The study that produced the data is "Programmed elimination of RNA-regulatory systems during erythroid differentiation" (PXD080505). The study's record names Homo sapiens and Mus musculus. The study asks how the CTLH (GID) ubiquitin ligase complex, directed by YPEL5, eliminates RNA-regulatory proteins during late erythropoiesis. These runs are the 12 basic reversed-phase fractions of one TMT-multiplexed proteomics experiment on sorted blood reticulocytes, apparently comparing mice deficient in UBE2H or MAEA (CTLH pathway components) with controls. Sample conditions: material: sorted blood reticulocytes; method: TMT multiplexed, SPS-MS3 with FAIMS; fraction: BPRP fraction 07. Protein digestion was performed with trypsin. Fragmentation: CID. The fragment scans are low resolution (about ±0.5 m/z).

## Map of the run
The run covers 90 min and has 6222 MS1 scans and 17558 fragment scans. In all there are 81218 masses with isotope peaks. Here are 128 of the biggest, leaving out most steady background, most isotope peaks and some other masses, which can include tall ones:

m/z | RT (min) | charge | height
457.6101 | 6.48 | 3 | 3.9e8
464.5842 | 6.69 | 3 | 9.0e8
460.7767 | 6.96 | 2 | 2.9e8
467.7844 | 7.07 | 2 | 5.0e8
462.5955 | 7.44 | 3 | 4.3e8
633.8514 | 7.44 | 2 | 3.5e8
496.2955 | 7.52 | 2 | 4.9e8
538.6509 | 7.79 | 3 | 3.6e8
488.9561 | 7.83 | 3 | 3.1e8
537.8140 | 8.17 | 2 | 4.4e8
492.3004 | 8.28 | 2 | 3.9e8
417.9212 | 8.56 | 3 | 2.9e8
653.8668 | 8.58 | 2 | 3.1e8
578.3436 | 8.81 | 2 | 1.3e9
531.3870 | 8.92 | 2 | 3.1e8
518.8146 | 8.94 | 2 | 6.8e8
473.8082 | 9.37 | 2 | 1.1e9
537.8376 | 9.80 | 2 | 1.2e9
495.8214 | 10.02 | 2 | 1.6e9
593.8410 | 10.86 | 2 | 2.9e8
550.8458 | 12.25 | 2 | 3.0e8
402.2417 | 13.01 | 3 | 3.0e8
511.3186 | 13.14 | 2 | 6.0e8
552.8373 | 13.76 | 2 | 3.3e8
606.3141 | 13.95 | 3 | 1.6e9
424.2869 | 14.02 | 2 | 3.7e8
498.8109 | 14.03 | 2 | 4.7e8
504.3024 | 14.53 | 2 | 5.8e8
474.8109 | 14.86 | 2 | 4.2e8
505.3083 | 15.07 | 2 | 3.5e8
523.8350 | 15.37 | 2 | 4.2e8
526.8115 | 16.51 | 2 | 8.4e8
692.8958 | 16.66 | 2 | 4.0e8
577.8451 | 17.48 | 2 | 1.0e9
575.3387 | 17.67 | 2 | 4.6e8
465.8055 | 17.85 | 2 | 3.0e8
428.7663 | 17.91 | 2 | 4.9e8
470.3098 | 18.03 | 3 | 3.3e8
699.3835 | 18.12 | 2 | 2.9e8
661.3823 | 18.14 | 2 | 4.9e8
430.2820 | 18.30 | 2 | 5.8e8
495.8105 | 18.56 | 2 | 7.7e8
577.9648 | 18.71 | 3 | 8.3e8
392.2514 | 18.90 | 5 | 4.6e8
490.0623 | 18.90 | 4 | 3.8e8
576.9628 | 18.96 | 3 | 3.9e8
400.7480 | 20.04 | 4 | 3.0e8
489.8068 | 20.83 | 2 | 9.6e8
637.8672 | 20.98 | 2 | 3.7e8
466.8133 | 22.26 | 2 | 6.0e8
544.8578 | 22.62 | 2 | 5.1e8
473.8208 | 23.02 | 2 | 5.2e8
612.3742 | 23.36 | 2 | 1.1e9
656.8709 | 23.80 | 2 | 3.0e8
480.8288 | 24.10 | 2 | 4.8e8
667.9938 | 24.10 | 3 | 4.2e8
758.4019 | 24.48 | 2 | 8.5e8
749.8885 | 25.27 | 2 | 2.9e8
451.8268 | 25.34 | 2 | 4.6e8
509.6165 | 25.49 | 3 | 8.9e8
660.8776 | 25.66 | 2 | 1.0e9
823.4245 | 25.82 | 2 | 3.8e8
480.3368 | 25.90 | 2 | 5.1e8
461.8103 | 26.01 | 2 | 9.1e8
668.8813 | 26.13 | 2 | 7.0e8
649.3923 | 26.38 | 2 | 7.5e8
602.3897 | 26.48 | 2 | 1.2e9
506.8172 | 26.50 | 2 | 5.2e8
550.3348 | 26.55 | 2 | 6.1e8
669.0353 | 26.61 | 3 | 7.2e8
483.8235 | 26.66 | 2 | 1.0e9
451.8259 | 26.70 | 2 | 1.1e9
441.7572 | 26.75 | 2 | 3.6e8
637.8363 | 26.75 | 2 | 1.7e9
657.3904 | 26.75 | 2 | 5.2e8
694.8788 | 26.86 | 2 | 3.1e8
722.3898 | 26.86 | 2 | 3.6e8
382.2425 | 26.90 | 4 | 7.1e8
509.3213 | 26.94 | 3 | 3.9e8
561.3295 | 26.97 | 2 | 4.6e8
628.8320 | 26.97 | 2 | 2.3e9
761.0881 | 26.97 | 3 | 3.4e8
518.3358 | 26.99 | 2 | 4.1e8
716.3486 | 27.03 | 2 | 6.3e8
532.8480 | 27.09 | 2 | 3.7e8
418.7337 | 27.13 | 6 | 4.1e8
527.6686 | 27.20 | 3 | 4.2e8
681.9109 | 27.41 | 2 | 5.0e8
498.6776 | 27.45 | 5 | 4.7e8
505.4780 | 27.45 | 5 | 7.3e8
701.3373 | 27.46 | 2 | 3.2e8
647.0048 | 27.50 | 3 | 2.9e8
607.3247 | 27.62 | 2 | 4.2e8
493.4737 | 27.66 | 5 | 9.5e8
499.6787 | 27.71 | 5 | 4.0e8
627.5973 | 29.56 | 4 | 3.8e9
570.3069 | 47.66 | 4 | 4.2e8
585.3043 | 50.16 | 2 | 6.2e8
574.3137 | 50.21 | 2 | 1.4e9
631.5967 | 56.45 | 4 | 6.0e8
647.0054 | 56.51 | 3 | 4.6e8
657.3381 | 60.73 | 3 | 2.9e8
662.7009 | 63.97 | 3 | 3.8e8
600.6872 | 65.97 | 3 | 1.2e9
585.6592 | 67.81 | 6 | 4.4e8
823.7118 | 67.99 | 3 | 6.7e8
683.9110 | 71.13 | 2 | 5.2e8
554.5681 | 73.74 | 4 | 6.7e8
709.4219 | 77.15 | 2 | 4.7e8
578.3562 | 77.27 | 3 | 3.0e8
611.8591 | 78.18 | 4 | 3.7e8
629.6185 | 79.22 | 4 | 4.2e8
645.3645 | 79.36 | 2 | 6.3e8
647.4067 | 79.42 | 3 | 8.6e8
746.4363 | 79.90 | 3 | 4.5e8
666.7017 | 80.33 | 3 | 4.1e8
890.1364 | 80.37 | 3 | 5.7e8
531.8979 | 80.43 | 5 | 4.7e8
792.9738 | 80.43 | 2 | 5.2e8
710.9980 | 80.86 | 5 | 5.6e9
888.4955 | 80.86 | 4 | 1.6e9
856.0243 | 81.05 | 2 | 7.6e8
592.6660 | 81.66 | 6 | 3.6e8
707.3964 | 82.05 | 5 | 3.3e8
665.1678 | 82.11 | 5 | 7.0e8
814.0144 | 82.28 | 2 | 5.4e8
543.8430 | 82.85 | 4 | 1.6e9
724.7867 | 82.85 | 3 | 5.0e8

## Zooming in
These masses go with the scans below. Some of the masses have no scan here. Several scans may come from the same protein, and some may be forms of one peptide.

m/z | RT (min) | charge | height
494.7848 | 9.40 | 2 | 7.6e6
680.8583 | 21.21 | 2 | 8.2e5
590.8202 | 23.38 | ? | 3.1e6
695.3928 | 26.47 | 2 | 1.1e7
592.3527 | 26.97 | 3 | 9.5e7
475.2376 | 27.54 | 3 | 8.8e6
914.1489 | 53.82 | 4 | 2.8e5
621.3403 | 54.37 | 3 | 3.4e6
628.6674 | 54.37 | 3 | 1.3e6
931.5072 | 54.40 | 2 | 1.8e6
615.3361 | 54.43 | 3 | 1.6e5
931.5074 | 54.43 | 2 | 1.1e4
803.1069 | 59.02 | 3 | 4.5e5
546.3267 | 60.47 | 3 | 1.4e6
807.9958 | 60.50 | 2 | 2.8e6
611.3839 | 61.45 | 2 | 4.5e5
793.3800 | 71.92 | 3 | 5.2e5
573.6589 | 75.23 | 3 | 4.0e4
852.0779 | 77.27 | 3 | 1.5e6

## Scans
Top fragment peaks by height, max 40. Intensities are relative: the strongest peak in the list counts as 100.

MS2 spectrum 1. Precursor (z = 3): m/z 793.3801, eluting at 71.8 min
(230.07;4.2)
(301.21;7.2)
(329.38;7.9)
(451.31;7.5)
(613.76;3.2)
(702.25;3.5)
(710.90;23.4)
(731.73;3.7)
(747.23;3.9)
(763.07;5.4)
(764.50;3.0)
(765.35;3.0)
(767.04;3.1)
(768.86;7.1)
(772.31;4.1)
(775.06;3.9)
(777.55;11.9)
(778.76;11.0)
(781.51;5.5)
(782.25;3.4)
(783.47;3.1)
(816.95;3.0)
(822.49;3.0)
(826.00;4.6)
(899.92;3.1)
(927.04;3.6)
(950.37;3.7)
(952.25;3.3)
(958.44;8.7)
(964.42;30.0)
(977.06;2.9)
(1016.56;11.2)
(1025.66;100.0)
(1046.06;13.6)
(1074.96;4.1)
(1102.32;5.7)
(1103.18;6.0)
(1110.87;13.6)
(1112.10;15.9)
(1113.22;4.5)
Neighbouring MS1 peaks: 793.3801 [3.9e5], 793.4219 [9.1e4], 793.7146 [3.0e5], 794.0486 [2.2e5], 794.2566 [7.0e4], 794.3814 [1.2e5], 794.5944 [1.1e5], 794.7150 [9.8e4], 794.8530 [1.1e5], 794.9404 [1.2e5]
Peaks accounted for: {"y_3+ +YIR": 451.31, "y_14++": 826.00, "y_17++ +TSN": 977.06, "y_18++ +P": 1025.66, "b_1+ +[+229.1629]-V": 329.38, "b_15++": 899.92, "b_16++ +E": 964.42, "b_17++ +Y": 1046.06, "y_18-H2O++": 1016.56, "a_1+": 301.21}
Assignment: [+229.1629]-VPTSNTEGGWSC[+57.0215]SLAEYIR with a sodium ion in place of a proton (+21.982 Da); the site is not settled
Confidence in the match: possible, 40%
Source protein: E3 ubiquitin-protein ligase UBR4 (Ubr4, A2AN08), if the peptide is right

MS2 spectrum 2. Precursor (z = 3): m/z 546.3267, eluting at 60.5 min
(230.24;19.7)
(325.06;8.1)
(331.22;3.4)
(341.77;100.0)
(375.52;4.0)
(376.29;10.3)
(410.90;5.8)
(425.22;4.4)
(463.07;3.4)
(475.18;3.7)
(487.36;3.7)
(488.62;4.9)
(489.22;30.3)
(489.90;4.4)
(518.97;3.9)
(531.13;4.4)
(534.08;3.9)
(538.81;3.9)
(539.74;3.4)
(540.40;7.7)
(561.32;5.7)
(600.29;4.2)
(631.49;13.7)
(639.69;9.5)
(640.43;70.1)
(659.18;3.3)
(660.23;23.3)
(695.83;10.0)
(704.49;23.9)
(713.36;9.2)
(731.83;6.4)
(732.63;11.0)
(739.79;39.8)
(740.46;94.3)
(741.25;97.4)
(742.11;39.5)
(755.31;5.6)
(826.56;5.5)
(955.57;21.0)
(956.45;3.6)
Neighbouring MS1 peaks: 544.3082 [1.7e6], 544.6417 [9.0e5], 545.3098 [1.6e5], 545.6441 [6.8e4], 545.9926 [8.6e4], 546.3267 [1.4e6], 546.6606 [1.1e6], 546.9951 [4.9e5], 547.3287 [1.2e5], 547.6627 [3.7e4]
Peaks accounted for: {"y_1+ +K[+229.1629]": 376.29, "y_3+ +GQ": 561.32, "y_4+ +V": 660.23, "y_9++": 639.69, "b_3+ +[+229.1629]-EQL": 600.29, "b_4+ +L": 713.36, "b_5+ +I": 826.56, "b_6++ +E[+21.9819]": 489.22, "b_7++ +V": 538.81, "b_9++ +GQ": 631.49, "a_1+": 331.22}
Assignment: [+229.1629]-EQLLIEVGQK[+229.1629], carrying a sodium ion in place of a proton (+21.982 Da) at an undetermined site
Confidence in the match: possible, 40%
Source protein: Activating signal cointegrator 1 complex subunit 3 (Ascc3, E9PZJ8), if the peptide is right

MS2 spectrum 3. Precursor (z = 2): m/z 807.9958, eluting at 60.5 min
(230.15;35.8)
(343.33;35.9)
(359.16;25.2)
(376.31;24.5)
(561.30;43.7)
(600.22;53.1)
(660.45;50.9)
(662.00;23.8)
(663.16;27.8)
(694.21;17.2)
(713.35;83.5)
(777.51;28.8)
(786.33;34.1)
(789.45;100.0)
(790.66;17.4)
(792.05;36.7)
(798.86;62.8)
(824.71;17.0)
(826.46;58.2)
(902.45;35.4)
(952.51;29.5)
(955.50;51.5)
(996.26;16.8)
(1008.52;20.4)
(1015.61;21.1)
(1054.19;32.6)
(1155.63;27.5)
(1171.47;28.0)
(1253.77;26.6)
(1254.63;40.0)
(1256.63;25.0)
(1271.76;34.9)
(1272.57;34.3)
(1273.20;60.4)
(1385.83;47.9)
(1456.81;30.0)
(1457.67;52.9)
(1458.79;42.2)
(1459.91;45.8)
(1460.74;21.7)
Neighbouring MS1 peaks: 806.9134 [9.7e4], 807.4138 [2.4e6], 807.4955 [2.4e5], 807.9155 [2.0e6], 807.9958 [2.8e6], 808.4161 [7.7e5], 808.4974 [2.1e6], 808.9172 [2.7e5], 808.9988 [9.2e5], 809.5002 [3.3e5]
Peaks accounted for: {"y_1+ +K[+229.1629]": 376.31, "y_3+ +GQ": 561.30, "y_4+ +V": 660.45, "y_5+ +E": 789.45, "y_6+ +I": 902.45, "y_7+ +L": 1015.61, "y_9+ +QL": 1256.63, "b_1+ +[+229.1629]-E": 359.16, "b_3+ +QL": 600.22, "b_4+ +L": 713.35, "b_5+ +I": 826.46, "b_6+ +E": 955.50, "p-H2O++": 798.86}
Assignment: [+229.1629]-EQLLIEVGQK[+229.1629]
Confidence in the match: confident, 99%
Source protein: Activating signal cointegrator 1 complex subunit 3 (Ascc3, E9PZJ8)

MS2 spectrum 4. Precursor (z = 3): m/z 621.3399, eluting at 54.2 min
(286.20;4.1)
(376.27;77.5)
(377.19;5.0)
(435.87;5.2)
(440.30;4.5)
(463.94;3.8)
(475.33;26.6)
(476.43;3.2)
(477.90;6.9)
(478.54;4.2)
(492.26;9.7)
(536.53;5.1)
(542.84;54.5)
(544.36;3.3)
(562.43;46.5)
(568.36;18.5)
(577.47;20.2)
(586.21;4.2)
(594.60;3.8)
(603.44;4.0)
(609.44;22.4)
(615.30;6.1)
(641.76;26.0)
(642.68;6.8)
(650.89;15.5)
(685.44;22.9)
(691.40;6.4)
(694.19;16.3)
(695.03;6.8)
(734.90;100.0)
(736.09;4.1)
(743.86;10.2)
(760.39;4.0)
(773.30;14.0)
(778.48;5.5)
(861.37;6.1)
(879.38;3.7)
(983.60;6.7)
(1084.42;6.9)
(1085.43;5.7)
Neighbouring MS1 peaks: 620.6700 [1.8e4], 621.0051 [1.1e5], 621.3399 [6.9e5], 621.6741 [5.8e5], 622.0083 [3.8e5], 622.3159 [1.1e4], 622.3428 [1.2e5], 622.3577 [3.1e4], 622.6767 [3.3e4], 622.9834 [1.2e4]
Peaks accounted for: {"y_1+ +K[+229.1629]": 376.27, "y_2+ +V": 475.33, "y_3+ +S": 562.43, "y_4+ +E": 691.40, "y_5+ +S": 778.48, "y_6+ +T": 879.38, "y_6++": 440.30, "b_4+": 773.30, "b_6+ +PL": 983.60, "b_6++": 492.26, "b_7+ +T": 1084.42, "b_7++": 542.84, "b_8++ +S": 586.21, "b_9++ +E": 650.89, "b_10++ +S": 694.19, "b_11++ +V": 743.86, "y_3-H2O+": 544.36, "y_5-H2O+": 760.39, "b_8-H2O++": 577.47, "b_9-H2O++": 641.76, "b_10-H2O++": 685.44, "b_11-H2O++": 734.90, "y_1+ isotope": 377.19, "y_2+ isotope": 476.43, "b_7+ isotope": 1085.43}
Assignment: [+229.1629]-WDQNPLTSESVK[+229.1629]
Confidence in the match: confident, 99%
Source protein: Phosphopentomutase (Pgm2, Q7TSV4)

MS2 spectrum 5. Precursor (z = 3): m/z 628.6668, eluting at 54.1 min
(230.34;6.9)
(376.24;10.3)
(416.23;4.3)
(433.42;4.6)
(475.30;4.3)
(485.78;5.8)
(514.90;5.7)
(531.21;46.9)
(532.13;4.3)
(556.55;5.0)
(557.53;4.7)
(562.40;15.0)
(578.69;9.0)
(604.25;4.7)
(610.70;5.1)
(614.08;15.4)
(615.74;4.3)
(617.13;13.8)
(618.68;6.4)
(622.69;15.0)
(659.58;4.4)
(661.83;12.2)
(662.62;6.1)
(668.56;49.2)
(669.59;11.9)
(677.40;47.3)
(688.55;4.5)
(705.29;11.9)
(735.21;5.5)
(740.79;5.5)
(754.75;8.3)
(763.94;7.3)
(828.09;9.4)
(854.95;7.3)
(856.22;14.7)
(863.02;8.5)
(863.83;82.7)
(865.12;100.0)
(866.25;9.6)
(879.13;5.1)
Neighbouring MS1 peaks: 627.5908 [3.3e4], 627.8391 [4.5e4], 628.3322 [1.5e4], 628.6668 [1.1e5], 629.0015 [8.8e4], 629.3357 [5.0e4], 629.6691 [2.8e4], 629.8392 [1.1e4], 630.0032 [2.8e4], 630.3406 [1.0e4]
Compared with scan 4, the neutral mass is about 21.98 Da heavier. The peaks in common include that scan's y_1+, y_2+ and y_3+. Shifted by that mass, divided by the ion's charge: that scan's b_9++ to 661.83, b_10++ to 705.29, b_11++ to 754.75.
Peaks accounted for: {"y_1+ +K[+229.1629]": 376.24, "y_2+ +V": 475.30, "y_3+ +S": 562.40, "y_8++": 556.55, "y_10++ +QN": 677.40, "b_1+ +[+229.1629]-W": 416.23, "b_2+ +D": 531.21, "b_9++": 661.83, "b_10++ +S": 705.29, "b_11++ +V": 754.75, "y_10-H2O++": 668.56, "p-H2O+++": 622.69, "b_2+ isotope": 532.13}
Assignment: [+229.1629]-WDQNPLTSESVK[+229.1629], carrying a sodium ion in place of a proton (+21.982 Da) at an undetermined site
Confidence in the match: probable, 90%
Source protein: Phosphopentomutase (Pgm2, Q7TSV4)

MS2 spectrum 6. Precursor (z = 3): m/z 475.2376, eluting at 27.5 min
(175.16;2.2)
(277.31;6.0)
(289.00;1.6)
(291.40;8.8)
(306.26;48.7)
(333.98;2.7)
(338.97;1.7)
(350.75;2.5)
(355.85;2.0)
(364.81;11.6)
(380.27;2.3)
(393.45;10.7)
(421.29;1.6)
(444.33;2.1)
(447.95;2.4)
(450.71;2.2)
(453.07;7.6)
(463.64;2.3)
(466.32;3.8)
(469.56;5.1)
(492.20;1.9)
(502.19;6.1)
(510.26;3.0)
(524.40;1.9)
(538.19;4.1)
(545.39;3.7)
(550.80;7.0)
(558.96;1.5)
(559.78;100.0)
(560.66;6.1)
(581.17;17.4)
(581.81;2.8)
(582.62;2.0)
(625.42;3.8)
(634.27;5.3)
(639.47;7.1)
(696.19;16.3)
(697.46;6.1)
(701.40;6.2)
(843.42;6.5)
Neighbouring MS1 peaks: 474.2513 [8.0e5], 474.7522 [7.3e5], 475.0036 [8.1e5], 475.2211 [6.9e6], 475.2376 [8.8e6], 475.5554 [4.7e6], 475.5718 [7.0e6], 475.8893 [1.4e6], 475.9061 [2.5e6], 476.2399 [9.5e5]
Peaks accounted for: {"y_1+ +R": 175.16, "y_2+ +M": 306.26, "y_3+ +D": 421.29, "y_5+ +FA": 639.47, "y_6+ +G": 696.19, "y_7+ +F": 843.42, "b_2+ +[+229.1629]-VD": 444.33, "b_3+ +H": 581.17, "b_3++": 291.40, "b_4++ +F": 364.81, "b_5++ +G": 393.45, "b_8++ +FAD": 559.78, "b_9++ +M": 625.42}
Assignment: [+229.1629]-VDHFGFADMR
Confidence in the match: confident, 99%
Source protein: Lysosomal Pro-X carboxypeptidase (Prcp, Q7TMR0)

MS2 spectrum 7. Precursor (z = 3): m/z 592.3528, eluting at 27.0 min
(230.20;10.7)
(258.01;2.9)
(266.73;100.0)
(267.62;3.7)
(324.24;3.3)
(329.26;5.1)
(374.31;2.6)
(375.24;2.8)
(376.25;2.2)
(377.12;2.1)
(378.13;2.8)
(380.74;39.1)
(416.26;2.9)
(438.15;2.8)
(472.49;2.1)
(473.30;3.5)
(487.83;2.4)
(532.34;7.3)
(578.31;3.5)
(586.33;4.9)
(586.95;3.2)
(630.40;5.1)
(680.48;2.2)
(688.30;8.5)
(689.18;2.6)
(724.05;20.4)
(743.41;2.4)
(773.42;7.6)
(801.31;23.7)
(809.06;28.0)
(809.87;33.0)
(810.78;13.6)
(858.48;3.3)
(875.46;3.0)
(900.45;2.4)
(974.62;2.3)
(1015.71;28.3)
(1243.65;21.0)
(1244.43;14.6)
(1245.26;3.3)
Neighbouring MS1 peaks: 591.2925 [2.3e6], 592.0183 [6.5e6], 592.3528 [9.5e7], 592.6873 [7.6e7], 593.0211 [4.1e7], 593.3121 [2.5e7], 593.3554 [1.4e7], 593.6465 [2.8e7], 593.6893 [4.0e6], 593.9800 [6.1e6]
Peaks accounted for: {"y_2+ +K[+229.1629]R": 532.34, "y_2++": 266.73, "y_3++ +D": 324.24, "y_4++ +I": 380.74, "y_5+ +D": 875.46, "y_5++": 438.15, "y_6+ +V": 974.62, "y_6++": 487.83, "y_10++": 680.48, "y_11++ +S": 724.05, "b_1+ +[+229.1629]-V": 329.26, "b_2+ +S": 416.26, "b_3+ +G": 473.30, "b_5+ +SQ": 688.30, "b_7+ +IV": 900.45, "b_8+ +D": 1015.71, "b_10+ +ID": 1243.65, "y_3-NH3+": 630.40, "y_4-NH3+": 743.41, "y_5-NH3+": 858.48, "b_6+ or b_11++": 801.31, "p-H2O+++": 586.33, "b_5+ isotope": 689.18}
Assignment: [+229.1629]-VSGSQIVDIDK[+229.1629]R
Confidence in the match: confident, 99%
Source protein: Gamma-aminobutyric acid receptor-associated protein-like 2 (Gabarapl2, P60521)

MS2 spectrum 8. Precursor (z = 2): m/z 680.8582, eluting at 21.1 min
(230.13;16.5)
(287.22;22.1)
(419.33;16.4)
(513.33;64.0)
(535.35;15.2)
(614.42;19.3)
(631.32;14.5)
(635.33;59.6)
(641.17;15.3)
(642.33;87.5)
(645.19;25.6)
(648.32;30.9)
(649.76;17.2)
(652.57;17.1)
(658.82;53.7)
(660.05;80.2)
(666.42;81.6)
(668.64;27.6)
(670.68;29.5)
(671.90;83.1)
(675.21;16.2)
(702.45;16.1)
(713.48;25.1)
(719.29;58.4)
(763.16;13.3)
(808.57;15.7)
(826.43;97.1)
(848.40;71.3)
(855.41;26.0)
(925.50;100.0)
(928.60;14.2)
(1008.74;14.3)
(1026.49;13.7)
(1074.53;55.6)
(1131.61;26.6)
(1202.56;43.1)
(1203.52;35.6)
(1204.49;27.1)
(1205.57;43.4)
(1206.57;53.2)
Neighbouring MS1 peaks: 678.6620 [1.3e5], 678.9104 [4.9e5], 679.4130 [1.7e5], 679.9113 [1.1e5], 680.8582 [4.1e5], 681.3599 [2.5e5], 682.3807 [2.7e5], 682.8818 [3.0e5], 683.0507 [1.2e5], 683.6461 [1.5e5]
Peaks accounted for: {"y_4+": 535.35, "y_5+ +L": 648.32, "y_6+ +A": 719.29, "y_7+ +E": 848.40, "y_9+ +PE": 1074.53, "b_1+ +[+229.1629]-G": 287.22, "b_3+ +PE": 513.33, "b_4+ +E": 642.33, "b_5+ +A": 713.48, "b_6+ +L": 826.43, "b_7+ +V": 925.50, "b_8+ +T": 1026.49, "y_5-NH3+": 631.32, "y_6-NH3+": 702.45, "a_4+": 614.42, "p-H2O++": 671.90}
Assignment: [+229.1629]-GPEEALVTC[+57.0215]R
Confidence in the match: confident, 99%
Source protein: Tetratricopeptide repeat protein 7A (Ttc7a, Q8BGB2)

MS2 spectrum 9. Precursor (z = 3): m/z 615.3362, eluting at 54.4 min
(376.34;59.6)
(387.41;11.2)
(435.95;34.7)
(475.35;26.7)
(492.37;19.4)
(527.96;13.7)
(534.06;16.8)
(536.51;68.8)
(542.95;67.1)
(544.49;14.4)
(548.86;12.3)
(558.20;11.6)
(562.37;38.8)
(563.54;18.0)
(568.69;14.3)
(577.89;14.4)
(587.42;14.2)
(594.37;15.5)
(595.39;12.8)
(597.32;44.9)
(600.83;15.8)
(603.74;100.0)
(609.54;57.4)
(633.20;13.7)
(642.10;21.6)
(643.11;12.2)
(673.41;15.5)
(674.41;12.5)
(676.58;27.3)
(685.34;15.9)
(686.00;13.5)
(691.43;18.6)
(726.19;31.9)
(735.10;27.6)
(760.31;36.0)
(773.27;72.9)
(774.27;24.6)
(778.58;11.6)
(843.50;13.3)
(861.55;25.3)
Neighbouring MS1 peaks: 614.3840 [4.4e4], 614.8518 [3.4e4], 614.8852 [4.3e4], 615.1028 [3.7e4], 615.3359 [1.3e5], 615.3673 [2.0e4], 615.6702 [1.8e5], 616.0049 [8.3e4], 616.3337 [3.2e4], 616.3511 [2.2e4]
Peaks accounted for: {"y_1+ +K[+229.1629]": 376.34, "y_2+ +V": 475.35, "y_3+ +S": 562.37, "y_4+ +E": 691.43, "y_5+ +S[-18.0106]": 760.31, "y_6+ +T": 861.55, "y_8++ +PL": 536.51, "b_4+": 773.27, "b_6++ +PL": 492.37, "b_7++ +T": 542.95, "b_9++ +S[-18.0106]E": 642.10, "b_10++ +S": 685.34, "b_11++ +V": 735.10, "y_4-H2O+": 673.41, "b_10-H2O++": 676.58, "p-H2O+++": 609.54, "y_3+ isotope": 563.54, "b_4+ isotope": 774.27}
Assignment: [+229.1629]-WDQNPLTS[-18.0106]ESVK[+229.1629]
Confidence in the match: possible, 40%
Alternatives: [+229.1629]-WDQNPLT[-18.0106]SESVK[+229.1629] (possible, 40%); [+229.1629]-WDQNPLTSE[-18.0106]SVK[+229.1629] (unlikely, 5%)
Source protein: Phosphopentomutase (Pgm2, Q7TSV4)

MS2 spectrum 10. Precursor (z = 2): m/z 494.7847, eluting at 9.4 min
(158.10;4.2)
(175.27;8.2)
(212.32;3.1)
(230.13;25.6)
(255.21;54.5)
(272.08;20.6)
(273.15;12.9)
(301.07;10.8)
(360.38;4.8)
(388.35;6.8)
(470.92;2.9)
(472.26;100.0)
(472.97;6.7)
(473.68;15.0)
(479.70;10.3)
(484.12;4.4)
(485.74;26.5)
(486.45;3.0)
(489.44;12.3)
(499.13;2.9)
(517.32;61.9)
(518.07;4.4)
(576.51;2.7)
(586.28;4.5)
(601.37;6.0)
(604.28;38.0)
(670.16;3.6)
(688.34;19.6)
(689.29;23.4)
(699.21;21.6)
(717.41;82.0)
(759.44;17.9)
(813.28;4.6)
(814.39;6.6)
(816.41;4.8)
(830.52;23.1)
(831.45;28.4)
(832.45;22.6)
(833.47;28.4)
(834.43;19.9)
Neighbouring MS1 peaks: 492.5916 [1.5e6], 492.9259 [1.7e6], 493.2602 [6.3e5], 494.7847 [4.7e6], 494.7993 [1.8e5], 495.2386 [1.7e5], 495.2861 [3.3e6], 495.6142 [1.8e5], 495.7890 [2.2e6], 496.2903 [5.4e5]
Peaks accounted for: {"y_1+ +R": 175.27, "y_2+ +P": 272.08, "y_4+ +SI": 472.26, "y_5+ +E": 601.37, "y_6+ +S": 688.34, "b_1+ +[+229.1629]-A": 301.07, "b_2+ +S": 388.35, "b_3+ +E": 517.32, "b_4+ +S": 604.28, "b_5+ +I": 717.41, "b_6+ +P": 814.39, "y_1-NH3+": 158.10, "y_2-NH3+": 255.21, "b_3-H2O+": 499.13, "b_4-H2O+": 586.28, "a_2+": 360.38, "a_3+": 489.44, "p-H2O++": 485.74}
Assignment: [+229.1629]-ASESIPR
Confidence in the match: confident, 99%
Source protein: Phosphatidylinositol 3,4,5-trisphosphate 5-phosphatase 1 (Inpp5d, Q9ES52)

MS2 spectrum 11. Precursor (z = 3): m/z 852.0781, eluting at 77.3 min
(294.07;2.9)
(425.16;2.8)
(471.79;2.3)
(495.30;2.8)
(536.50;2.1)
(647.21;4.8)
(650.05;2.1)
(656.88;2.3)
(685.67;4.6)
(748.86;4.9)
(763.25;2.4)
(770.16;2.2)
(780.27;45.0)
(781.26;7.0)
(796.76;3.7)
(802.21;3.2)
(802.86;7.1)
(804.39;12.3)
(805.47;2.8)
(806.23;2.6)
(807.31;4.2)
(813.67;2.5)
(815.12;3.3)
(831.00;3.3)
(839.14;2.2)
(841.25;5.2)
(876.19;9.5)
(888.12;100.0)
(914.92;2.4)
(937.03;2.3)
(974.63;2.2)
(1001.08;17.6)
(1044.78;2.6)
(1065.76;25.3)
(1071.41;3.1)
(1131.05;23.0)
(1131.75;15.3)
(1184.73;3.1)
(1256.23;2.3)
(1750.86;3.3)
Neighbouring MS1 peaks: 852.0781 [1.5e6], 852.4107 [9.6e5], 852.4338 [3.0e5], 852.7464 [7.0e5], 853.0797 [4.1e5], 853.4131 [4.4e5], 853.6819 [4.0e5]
Peaks accounted for: {"y_2+ +C[+57.0215]D": 294.07, "y_3+ +M": 425.16, "y_6+ +PEE": 780.27, "y_11++": 685.67, "y_15+": 1750.86, "y_15++": 876.19, "b_5+": 804.39, "b_9+": 1184.73, "b_10++ +N": 650.05, "b_14++": 888.12, "b_16++ +PE": 1001.08, "b_17++ +E": 1065.76, "b_18++ +M": 1131.05, "y_6+ isotope": 781.26, "b_5+ isotope": 805.47}
Assignment: [+229.1629]-LQM[+15.9949]SVPGILNPHEIPEEMC[+57.0215]D
Confidence in the match: confident, 99%
Source protein: Exportin-1 (Xpo1, Q6P5F9)

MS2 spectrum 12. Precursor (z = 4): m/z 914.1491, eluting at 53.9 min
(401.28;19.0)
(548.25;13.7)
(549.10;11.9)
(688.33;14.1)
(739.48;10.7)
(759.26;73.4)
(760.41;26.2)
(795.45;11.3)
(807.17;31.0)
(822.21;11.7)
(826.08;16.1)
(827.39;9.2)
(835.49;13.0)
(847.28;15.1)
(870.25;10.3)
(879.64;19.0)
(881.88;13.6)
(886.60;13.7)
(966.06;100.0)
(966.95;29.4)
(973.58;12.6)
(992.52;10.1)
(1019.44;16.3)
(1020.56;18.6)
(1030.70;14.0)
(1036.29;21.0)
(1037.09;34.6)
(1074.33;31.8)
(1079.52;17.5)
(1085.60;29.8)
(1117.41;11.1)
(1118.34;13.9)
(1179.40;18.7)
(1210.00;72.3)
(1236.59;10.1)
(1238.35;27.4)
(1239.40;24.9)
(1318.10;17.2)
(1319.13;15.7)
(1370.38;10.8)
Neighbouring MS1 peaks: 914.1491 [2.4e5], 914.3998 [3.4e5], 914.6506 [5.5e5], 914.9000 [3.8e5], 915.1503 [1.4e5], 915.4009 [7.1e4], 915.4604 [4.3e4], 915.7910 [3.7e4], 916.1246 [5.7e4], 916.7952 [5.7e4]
Peaks accounted for: {"y_3+ +PER": 401.28, "y_4+ +F": 548.25, "y_9+": 973.58, "y_19++": 992.52, "y_20++ +Y": 1074.33, "y_21++ +S": 1117.41, "y_23++ +PS": 1210.00, "y_24++ +G": 1238.35, "y_25++ +C[+57.0215]": 1318.10, "b_4+": 688.33, "b_5+ +A": 759.26, "b_7+ +PY": 1019.44, "b_8+ +C[+57.0215]": 1179.40, "b_9+ +G": 1236.59, "b_5+ isotope": 760.41}
Assignment: [+229.1629]-LDTEAPYC[+57.0215]GPSSYNQGQESGAGC[+57.0215]GPGDVFPER + a sodium ion in place of a proton (+21.982 Da) (site open)
Confidence in the match: possible, 40%
Source protein: Keratinocyte proline-rich protein (KPRP, Q5T749, Homo sapiens) (or a close relative), a common contaminant, if the peptide is right

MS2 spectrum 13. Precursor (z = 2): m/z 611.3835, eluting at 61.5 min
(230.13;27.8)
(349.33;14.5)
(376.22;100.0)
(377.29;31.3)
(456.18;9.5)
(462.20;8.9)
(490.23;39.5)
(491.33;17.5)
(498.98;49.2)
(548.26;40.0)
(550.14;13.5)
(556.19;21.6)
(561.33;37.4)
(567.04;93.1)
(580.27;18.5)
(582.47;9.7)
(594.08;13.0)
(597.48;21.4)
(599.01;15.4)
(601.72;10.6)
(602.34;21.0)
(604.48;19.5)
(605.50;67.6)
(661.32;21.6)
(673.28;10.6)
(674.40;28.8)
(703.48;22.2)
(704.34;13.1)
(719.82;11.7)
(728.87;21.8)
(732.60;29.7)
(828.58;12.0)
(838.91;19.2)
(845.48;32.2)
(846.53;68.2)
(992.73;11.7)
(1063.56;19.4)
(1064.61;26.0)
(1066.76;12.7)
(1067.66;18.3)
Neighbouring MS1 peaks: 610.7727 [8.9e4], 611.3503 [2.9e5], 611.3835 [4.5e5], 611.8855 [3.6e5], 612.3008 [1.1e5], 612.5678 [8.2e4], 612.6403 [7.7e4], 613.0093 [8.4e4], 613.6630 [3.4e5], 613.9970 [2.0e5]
Peaks accounted for: {"y_1+ +K[+229.1629]": 376.22, "y_3+ +GD": 548.26, "y_4+ +L": 661.32, "y_6+ +LA": 845.48, "b_2+ +[+229.1629]-FL": 490.23, "b_3+ +A": 561.33, "b_4+ +L": 674.40, "b_6+ +GD": 846.53, "a_1+": 349.33, "a_2+": 462.20, "p-H2O++": 602.34, "y_1+ isotope": 377.29}
Assignment: [+229.1629]-FLALGDK[+229.1629]
Confidence in the match: confident, 99%
Source protein: Phosphatidylinositol 3,4,5-trisphosphate 5-phosphatase 1 (Inpp5d, Q9ES52)

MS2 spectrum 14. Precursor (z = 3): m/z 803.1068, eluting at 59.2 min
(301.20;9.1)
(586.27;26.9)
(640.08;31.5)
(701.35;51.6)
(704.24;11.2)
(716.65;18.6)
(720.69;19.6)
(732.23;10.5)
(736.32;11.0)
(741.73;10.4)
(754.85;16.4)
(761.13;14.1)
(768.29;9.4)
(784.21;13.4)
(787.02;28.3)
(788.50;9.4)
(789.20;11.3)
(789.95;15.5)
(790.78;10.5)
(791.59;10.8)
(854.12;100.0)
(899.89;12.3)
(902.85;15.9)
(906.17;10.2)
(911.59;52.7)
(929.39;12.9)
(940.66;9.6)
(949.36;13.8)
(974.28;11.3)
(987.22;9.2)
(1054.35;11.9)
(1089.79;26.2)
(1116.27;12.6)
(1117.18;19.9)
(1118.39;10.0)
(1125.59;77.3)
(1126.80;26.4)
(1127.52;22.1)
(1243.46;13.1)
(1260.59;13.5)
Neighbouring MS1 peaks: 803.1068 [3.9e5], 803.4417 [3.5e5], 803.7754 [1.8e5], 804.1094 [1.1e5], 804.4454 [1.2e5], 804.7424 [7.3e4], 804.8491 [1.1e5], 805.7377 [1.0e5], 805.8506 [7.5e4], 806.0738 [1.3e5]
Peaks accounted for: {"y_8++": 640.08, "y_9++ +E": 704.24, "y_12++ +ISV": 854.12, "y_13++ +D": 911.59, "y_16++ +GID": 1054.35, "b_1+ +[+229.1629]-A": 301.20, "b_4+ +GID": 586.27, "b_5+ +D": 701.35, "b_10+": 1243.46, "b_13++ +K[+229.1629]PL": 906.17, "b_16++ +YQM": 1117.18, "y_11-H2O++": 788.50}
Assignment: [+229.1629]-AGIDDISVENK[+229.1629]PLYQMR
Confidence in the match: confident, 99%
Source protein: Tetratricopeptide repeat protein 7A (Ttc7a, Q8BGB2)

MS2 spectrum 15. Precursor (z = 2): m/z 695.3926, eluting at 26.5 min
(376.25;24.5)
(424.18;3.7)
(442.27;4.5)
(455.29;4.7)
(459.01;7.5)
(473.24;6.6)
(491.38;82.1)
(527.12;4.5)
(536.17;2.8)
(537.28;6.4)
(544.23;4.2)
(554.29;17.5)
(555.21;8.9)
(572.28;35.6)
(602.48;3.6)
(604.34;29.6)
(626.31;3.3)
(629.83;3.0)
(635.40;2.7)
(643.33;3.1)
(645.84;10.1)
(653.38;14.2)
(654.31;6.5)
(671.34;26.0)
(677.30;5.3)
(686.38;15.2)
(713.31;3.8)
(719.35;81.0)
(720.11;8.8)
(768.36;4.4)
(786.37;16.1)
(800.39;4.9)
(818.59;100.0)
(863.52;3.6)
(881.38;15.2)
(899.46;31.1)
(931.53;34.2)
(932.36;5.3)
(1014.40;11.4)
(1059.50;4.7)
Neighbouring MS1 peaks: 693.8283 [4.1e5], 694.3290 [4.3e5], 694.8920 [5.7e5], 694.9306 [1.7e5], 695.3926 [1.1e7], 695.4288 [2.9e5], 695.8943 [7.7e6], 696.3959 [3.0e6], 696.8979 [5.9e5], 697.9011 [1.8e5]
Peaks accounted for: {"y_1+ +K[+229.1629]": 376.25, "y_2+ +D": 491.38, "y_3+ +I": 604.34, "y_4+ +D": 719.35, "y_5+ +V": 818.59, "y_6+ +I": 931.53, "y_7+ +Q": 1059.50, "y_9++ +GS": 602.48, "y_10++ +S": 645.84, "b_6+": 572.28, "b_7+ +V": 671.34, "b_8+ +D": 786.37, "b_9+ +I": 899.46, "b_10+ +D": 1014.40, "y_2-H2O+": 473.24, "y_5-H2O+": 800.39, "b_5-NH3+": 442.27, "b_6-H2O+": 554.29, "b_7-H2O+": 653.38, "b_8-H2O+": 768.36, "b_9-H2O+": 881.38, "a_7+": 643.33, "p-H2O++": 686.38, "y_6+ isotope": 932.36}
Assignment: VSGSQIVDIDK[+229.1629]
Confidence in the match: confident, 99%
Source protein: Gamma-aminobutyric acid receptor-associated protein-like 2 (Gabarapl2, P60521)

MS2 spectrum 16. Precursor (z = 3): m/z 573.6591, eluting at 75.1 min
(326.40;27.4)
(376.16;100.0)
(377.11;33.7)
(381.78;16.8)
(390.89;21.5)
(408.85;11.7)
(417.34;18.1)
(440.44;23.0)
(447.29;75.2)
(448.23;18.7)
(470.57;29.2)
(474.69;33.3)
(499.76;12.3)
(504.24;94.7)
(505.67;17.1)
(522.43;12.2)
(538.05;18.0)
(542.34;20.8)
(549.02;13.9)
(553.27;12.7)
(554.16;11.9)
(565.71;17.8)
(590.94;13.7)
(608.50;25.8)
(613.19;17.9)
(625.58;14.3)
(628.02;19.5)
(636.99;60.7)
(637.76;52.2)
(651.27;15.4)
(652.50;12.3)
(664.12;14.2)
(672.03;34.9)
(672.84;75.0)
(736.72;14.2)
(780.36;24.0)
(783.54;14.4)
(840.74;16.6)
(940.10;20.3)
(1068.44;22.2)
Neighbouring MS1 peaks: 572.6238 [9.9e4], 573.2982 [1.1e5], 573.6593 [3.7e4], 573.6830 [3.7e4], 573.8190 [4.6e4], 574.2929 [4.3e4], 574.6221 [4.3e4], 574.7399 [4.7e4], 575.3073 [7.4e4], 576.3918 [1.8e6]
Peaks accounted for: {"y_1+ +K[+229.1629]": 376.16, "y_2+ +A": 447.29, "y_3+ +G": 504.24, "y_4+ +F": 651.27, "y_4++": 326.40, "y_5+ +E": 780.36, "y_5++": 390.89, "y_6++ +V": 440.44, "b_5+": 542.34, "b_6+ +A": 613.19, "b_9++ +NLV": 470.57, "b_10+ +E": 1068.44, "b_11++ +F": 608.50, "b_12++ +G": 636.99, "b_13++ +A": 672.84, "b_12-H2O++": 628.02, "y_1+ isotope": 377.11, "y_2+ isotope": 448.23}
Assignment: SVQNLANLVEFGAK[+229.1629]
Confidence in the match: confident, 99%
Source protein: Ras GTPase-activating protein 1 (RASA1, P20936, Homo sapiens)

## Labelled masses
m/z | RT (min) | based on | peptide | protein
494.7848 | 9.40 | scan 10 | [+229.1629]-ASESIPR | Inpp5d
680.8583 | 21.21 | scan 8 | [+229.1629]-GPEEALVTC[+57.0215]R | Ttc7a
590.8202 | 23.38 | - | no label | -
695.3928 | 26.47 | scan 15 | VSGSQIVDIDK[+229.1629] | Gabarapl2
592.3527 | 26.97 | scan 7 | [+229.1629]-VSGSQIVDIDK[+229.1629]R | Gabarapl2
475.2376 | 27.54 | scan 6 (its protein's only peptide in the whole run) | [+229.1629]-VDHFGFADMR | Prcp (rests on one peptide)
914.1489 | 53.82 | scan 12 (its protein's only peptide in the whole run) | [+229.1629]-LDTEAPYC[+57.0215]GPSSYNQGQESGAGC[+57.0215]GPGDVFPER, carrying a sodium ion in place of a proton (+21.982 Da) at an undetermined site (only a guess) | KPRP of Homo sapiens (or a close relative), a contaminant, if the peptide is right (rests on one peptide)
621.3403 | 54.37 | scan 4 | [+229.1629]-WDQNPLTSESVK[+229.1629] | Pgm2
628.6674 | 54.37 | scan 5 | [+229.1629]-WDQNPLTSESVK[+229.1629] plus a sodium ion in place of a proton (+21.982 Da), site not determined | Pgm2
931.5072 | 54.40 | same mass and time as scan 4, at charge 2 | [+229.1629]-WDQNPLTSESVK[+229.1629] | Pgm2
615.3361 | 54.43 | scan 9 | [+229.1629]-WDQNPLTS[-18.0106]ESVK[+229.1629] (site uncertain) | Pgm2
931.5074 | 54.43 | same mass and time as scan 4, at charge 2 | [+229.1629]-WDQNPLTSESVK[+229.1629] | Pgm2
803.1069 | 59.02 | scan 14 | [+229.1629]-AGIDDISVENK[+229.1629]PLYQMR | Ttc7a
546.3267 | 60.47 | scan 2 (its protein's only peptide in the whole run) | [+229.1629]-EQLLIEVGQK[+229.1629] with a sodium ion in place of a proton (+21.982 Da) (unlocalised) (only a guess) | Ascc3, if the peptide is right (rests on one peptide)
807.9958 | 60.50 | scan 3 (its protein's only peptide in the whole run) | [+229.1629]-EQLLIEVGQK[+229.1629] | Ascc3 (rests on one peptide)
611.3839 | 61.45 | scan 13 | [+229.1629]-FLALGDK[+229.1629] | Inpp5d
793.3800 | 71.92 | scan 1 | [+229.1629]-VPTSNTEGGWSC[+57.0215]SLAEYIR + a sodium ion in place of a proton (+21.982 Da) (site open) (only a guess) | Ubr4, if the peptide is right
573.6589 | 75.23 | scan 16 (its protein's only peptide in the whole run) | SVQNLANLVEFGAK[+229.1629] | RASA1 (rests on one peptide)
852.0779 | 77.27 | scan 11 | [+229.1629]-LQM[+15.9949]SVPGILNPHEIPEEMC[+57.0215]D | Xpo1

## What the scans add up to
- Scans 7 and 15: 2 peptides of Gamma-aminobutyric acid receptor-associated protein-like 2 (Gabarapl2, P60521). These scans cover residues 36-47 of its 117 residues.
- Scans 8 and 14: 2 peptides of Tetratricopeptide repeat protein 7A (Ttc7a, Q8BGB2). These scans cover residues 148-164 and 616-625 of its 858 residues.
- Scans 10 and 13: 2 peptides of Phosphatidylinositol 3,4,5-trisphosphate 5-phosphatase 1 (Inpp5d, Q9ES52). These scans cover residues 35-41 and 565-571 of its 1191 residues.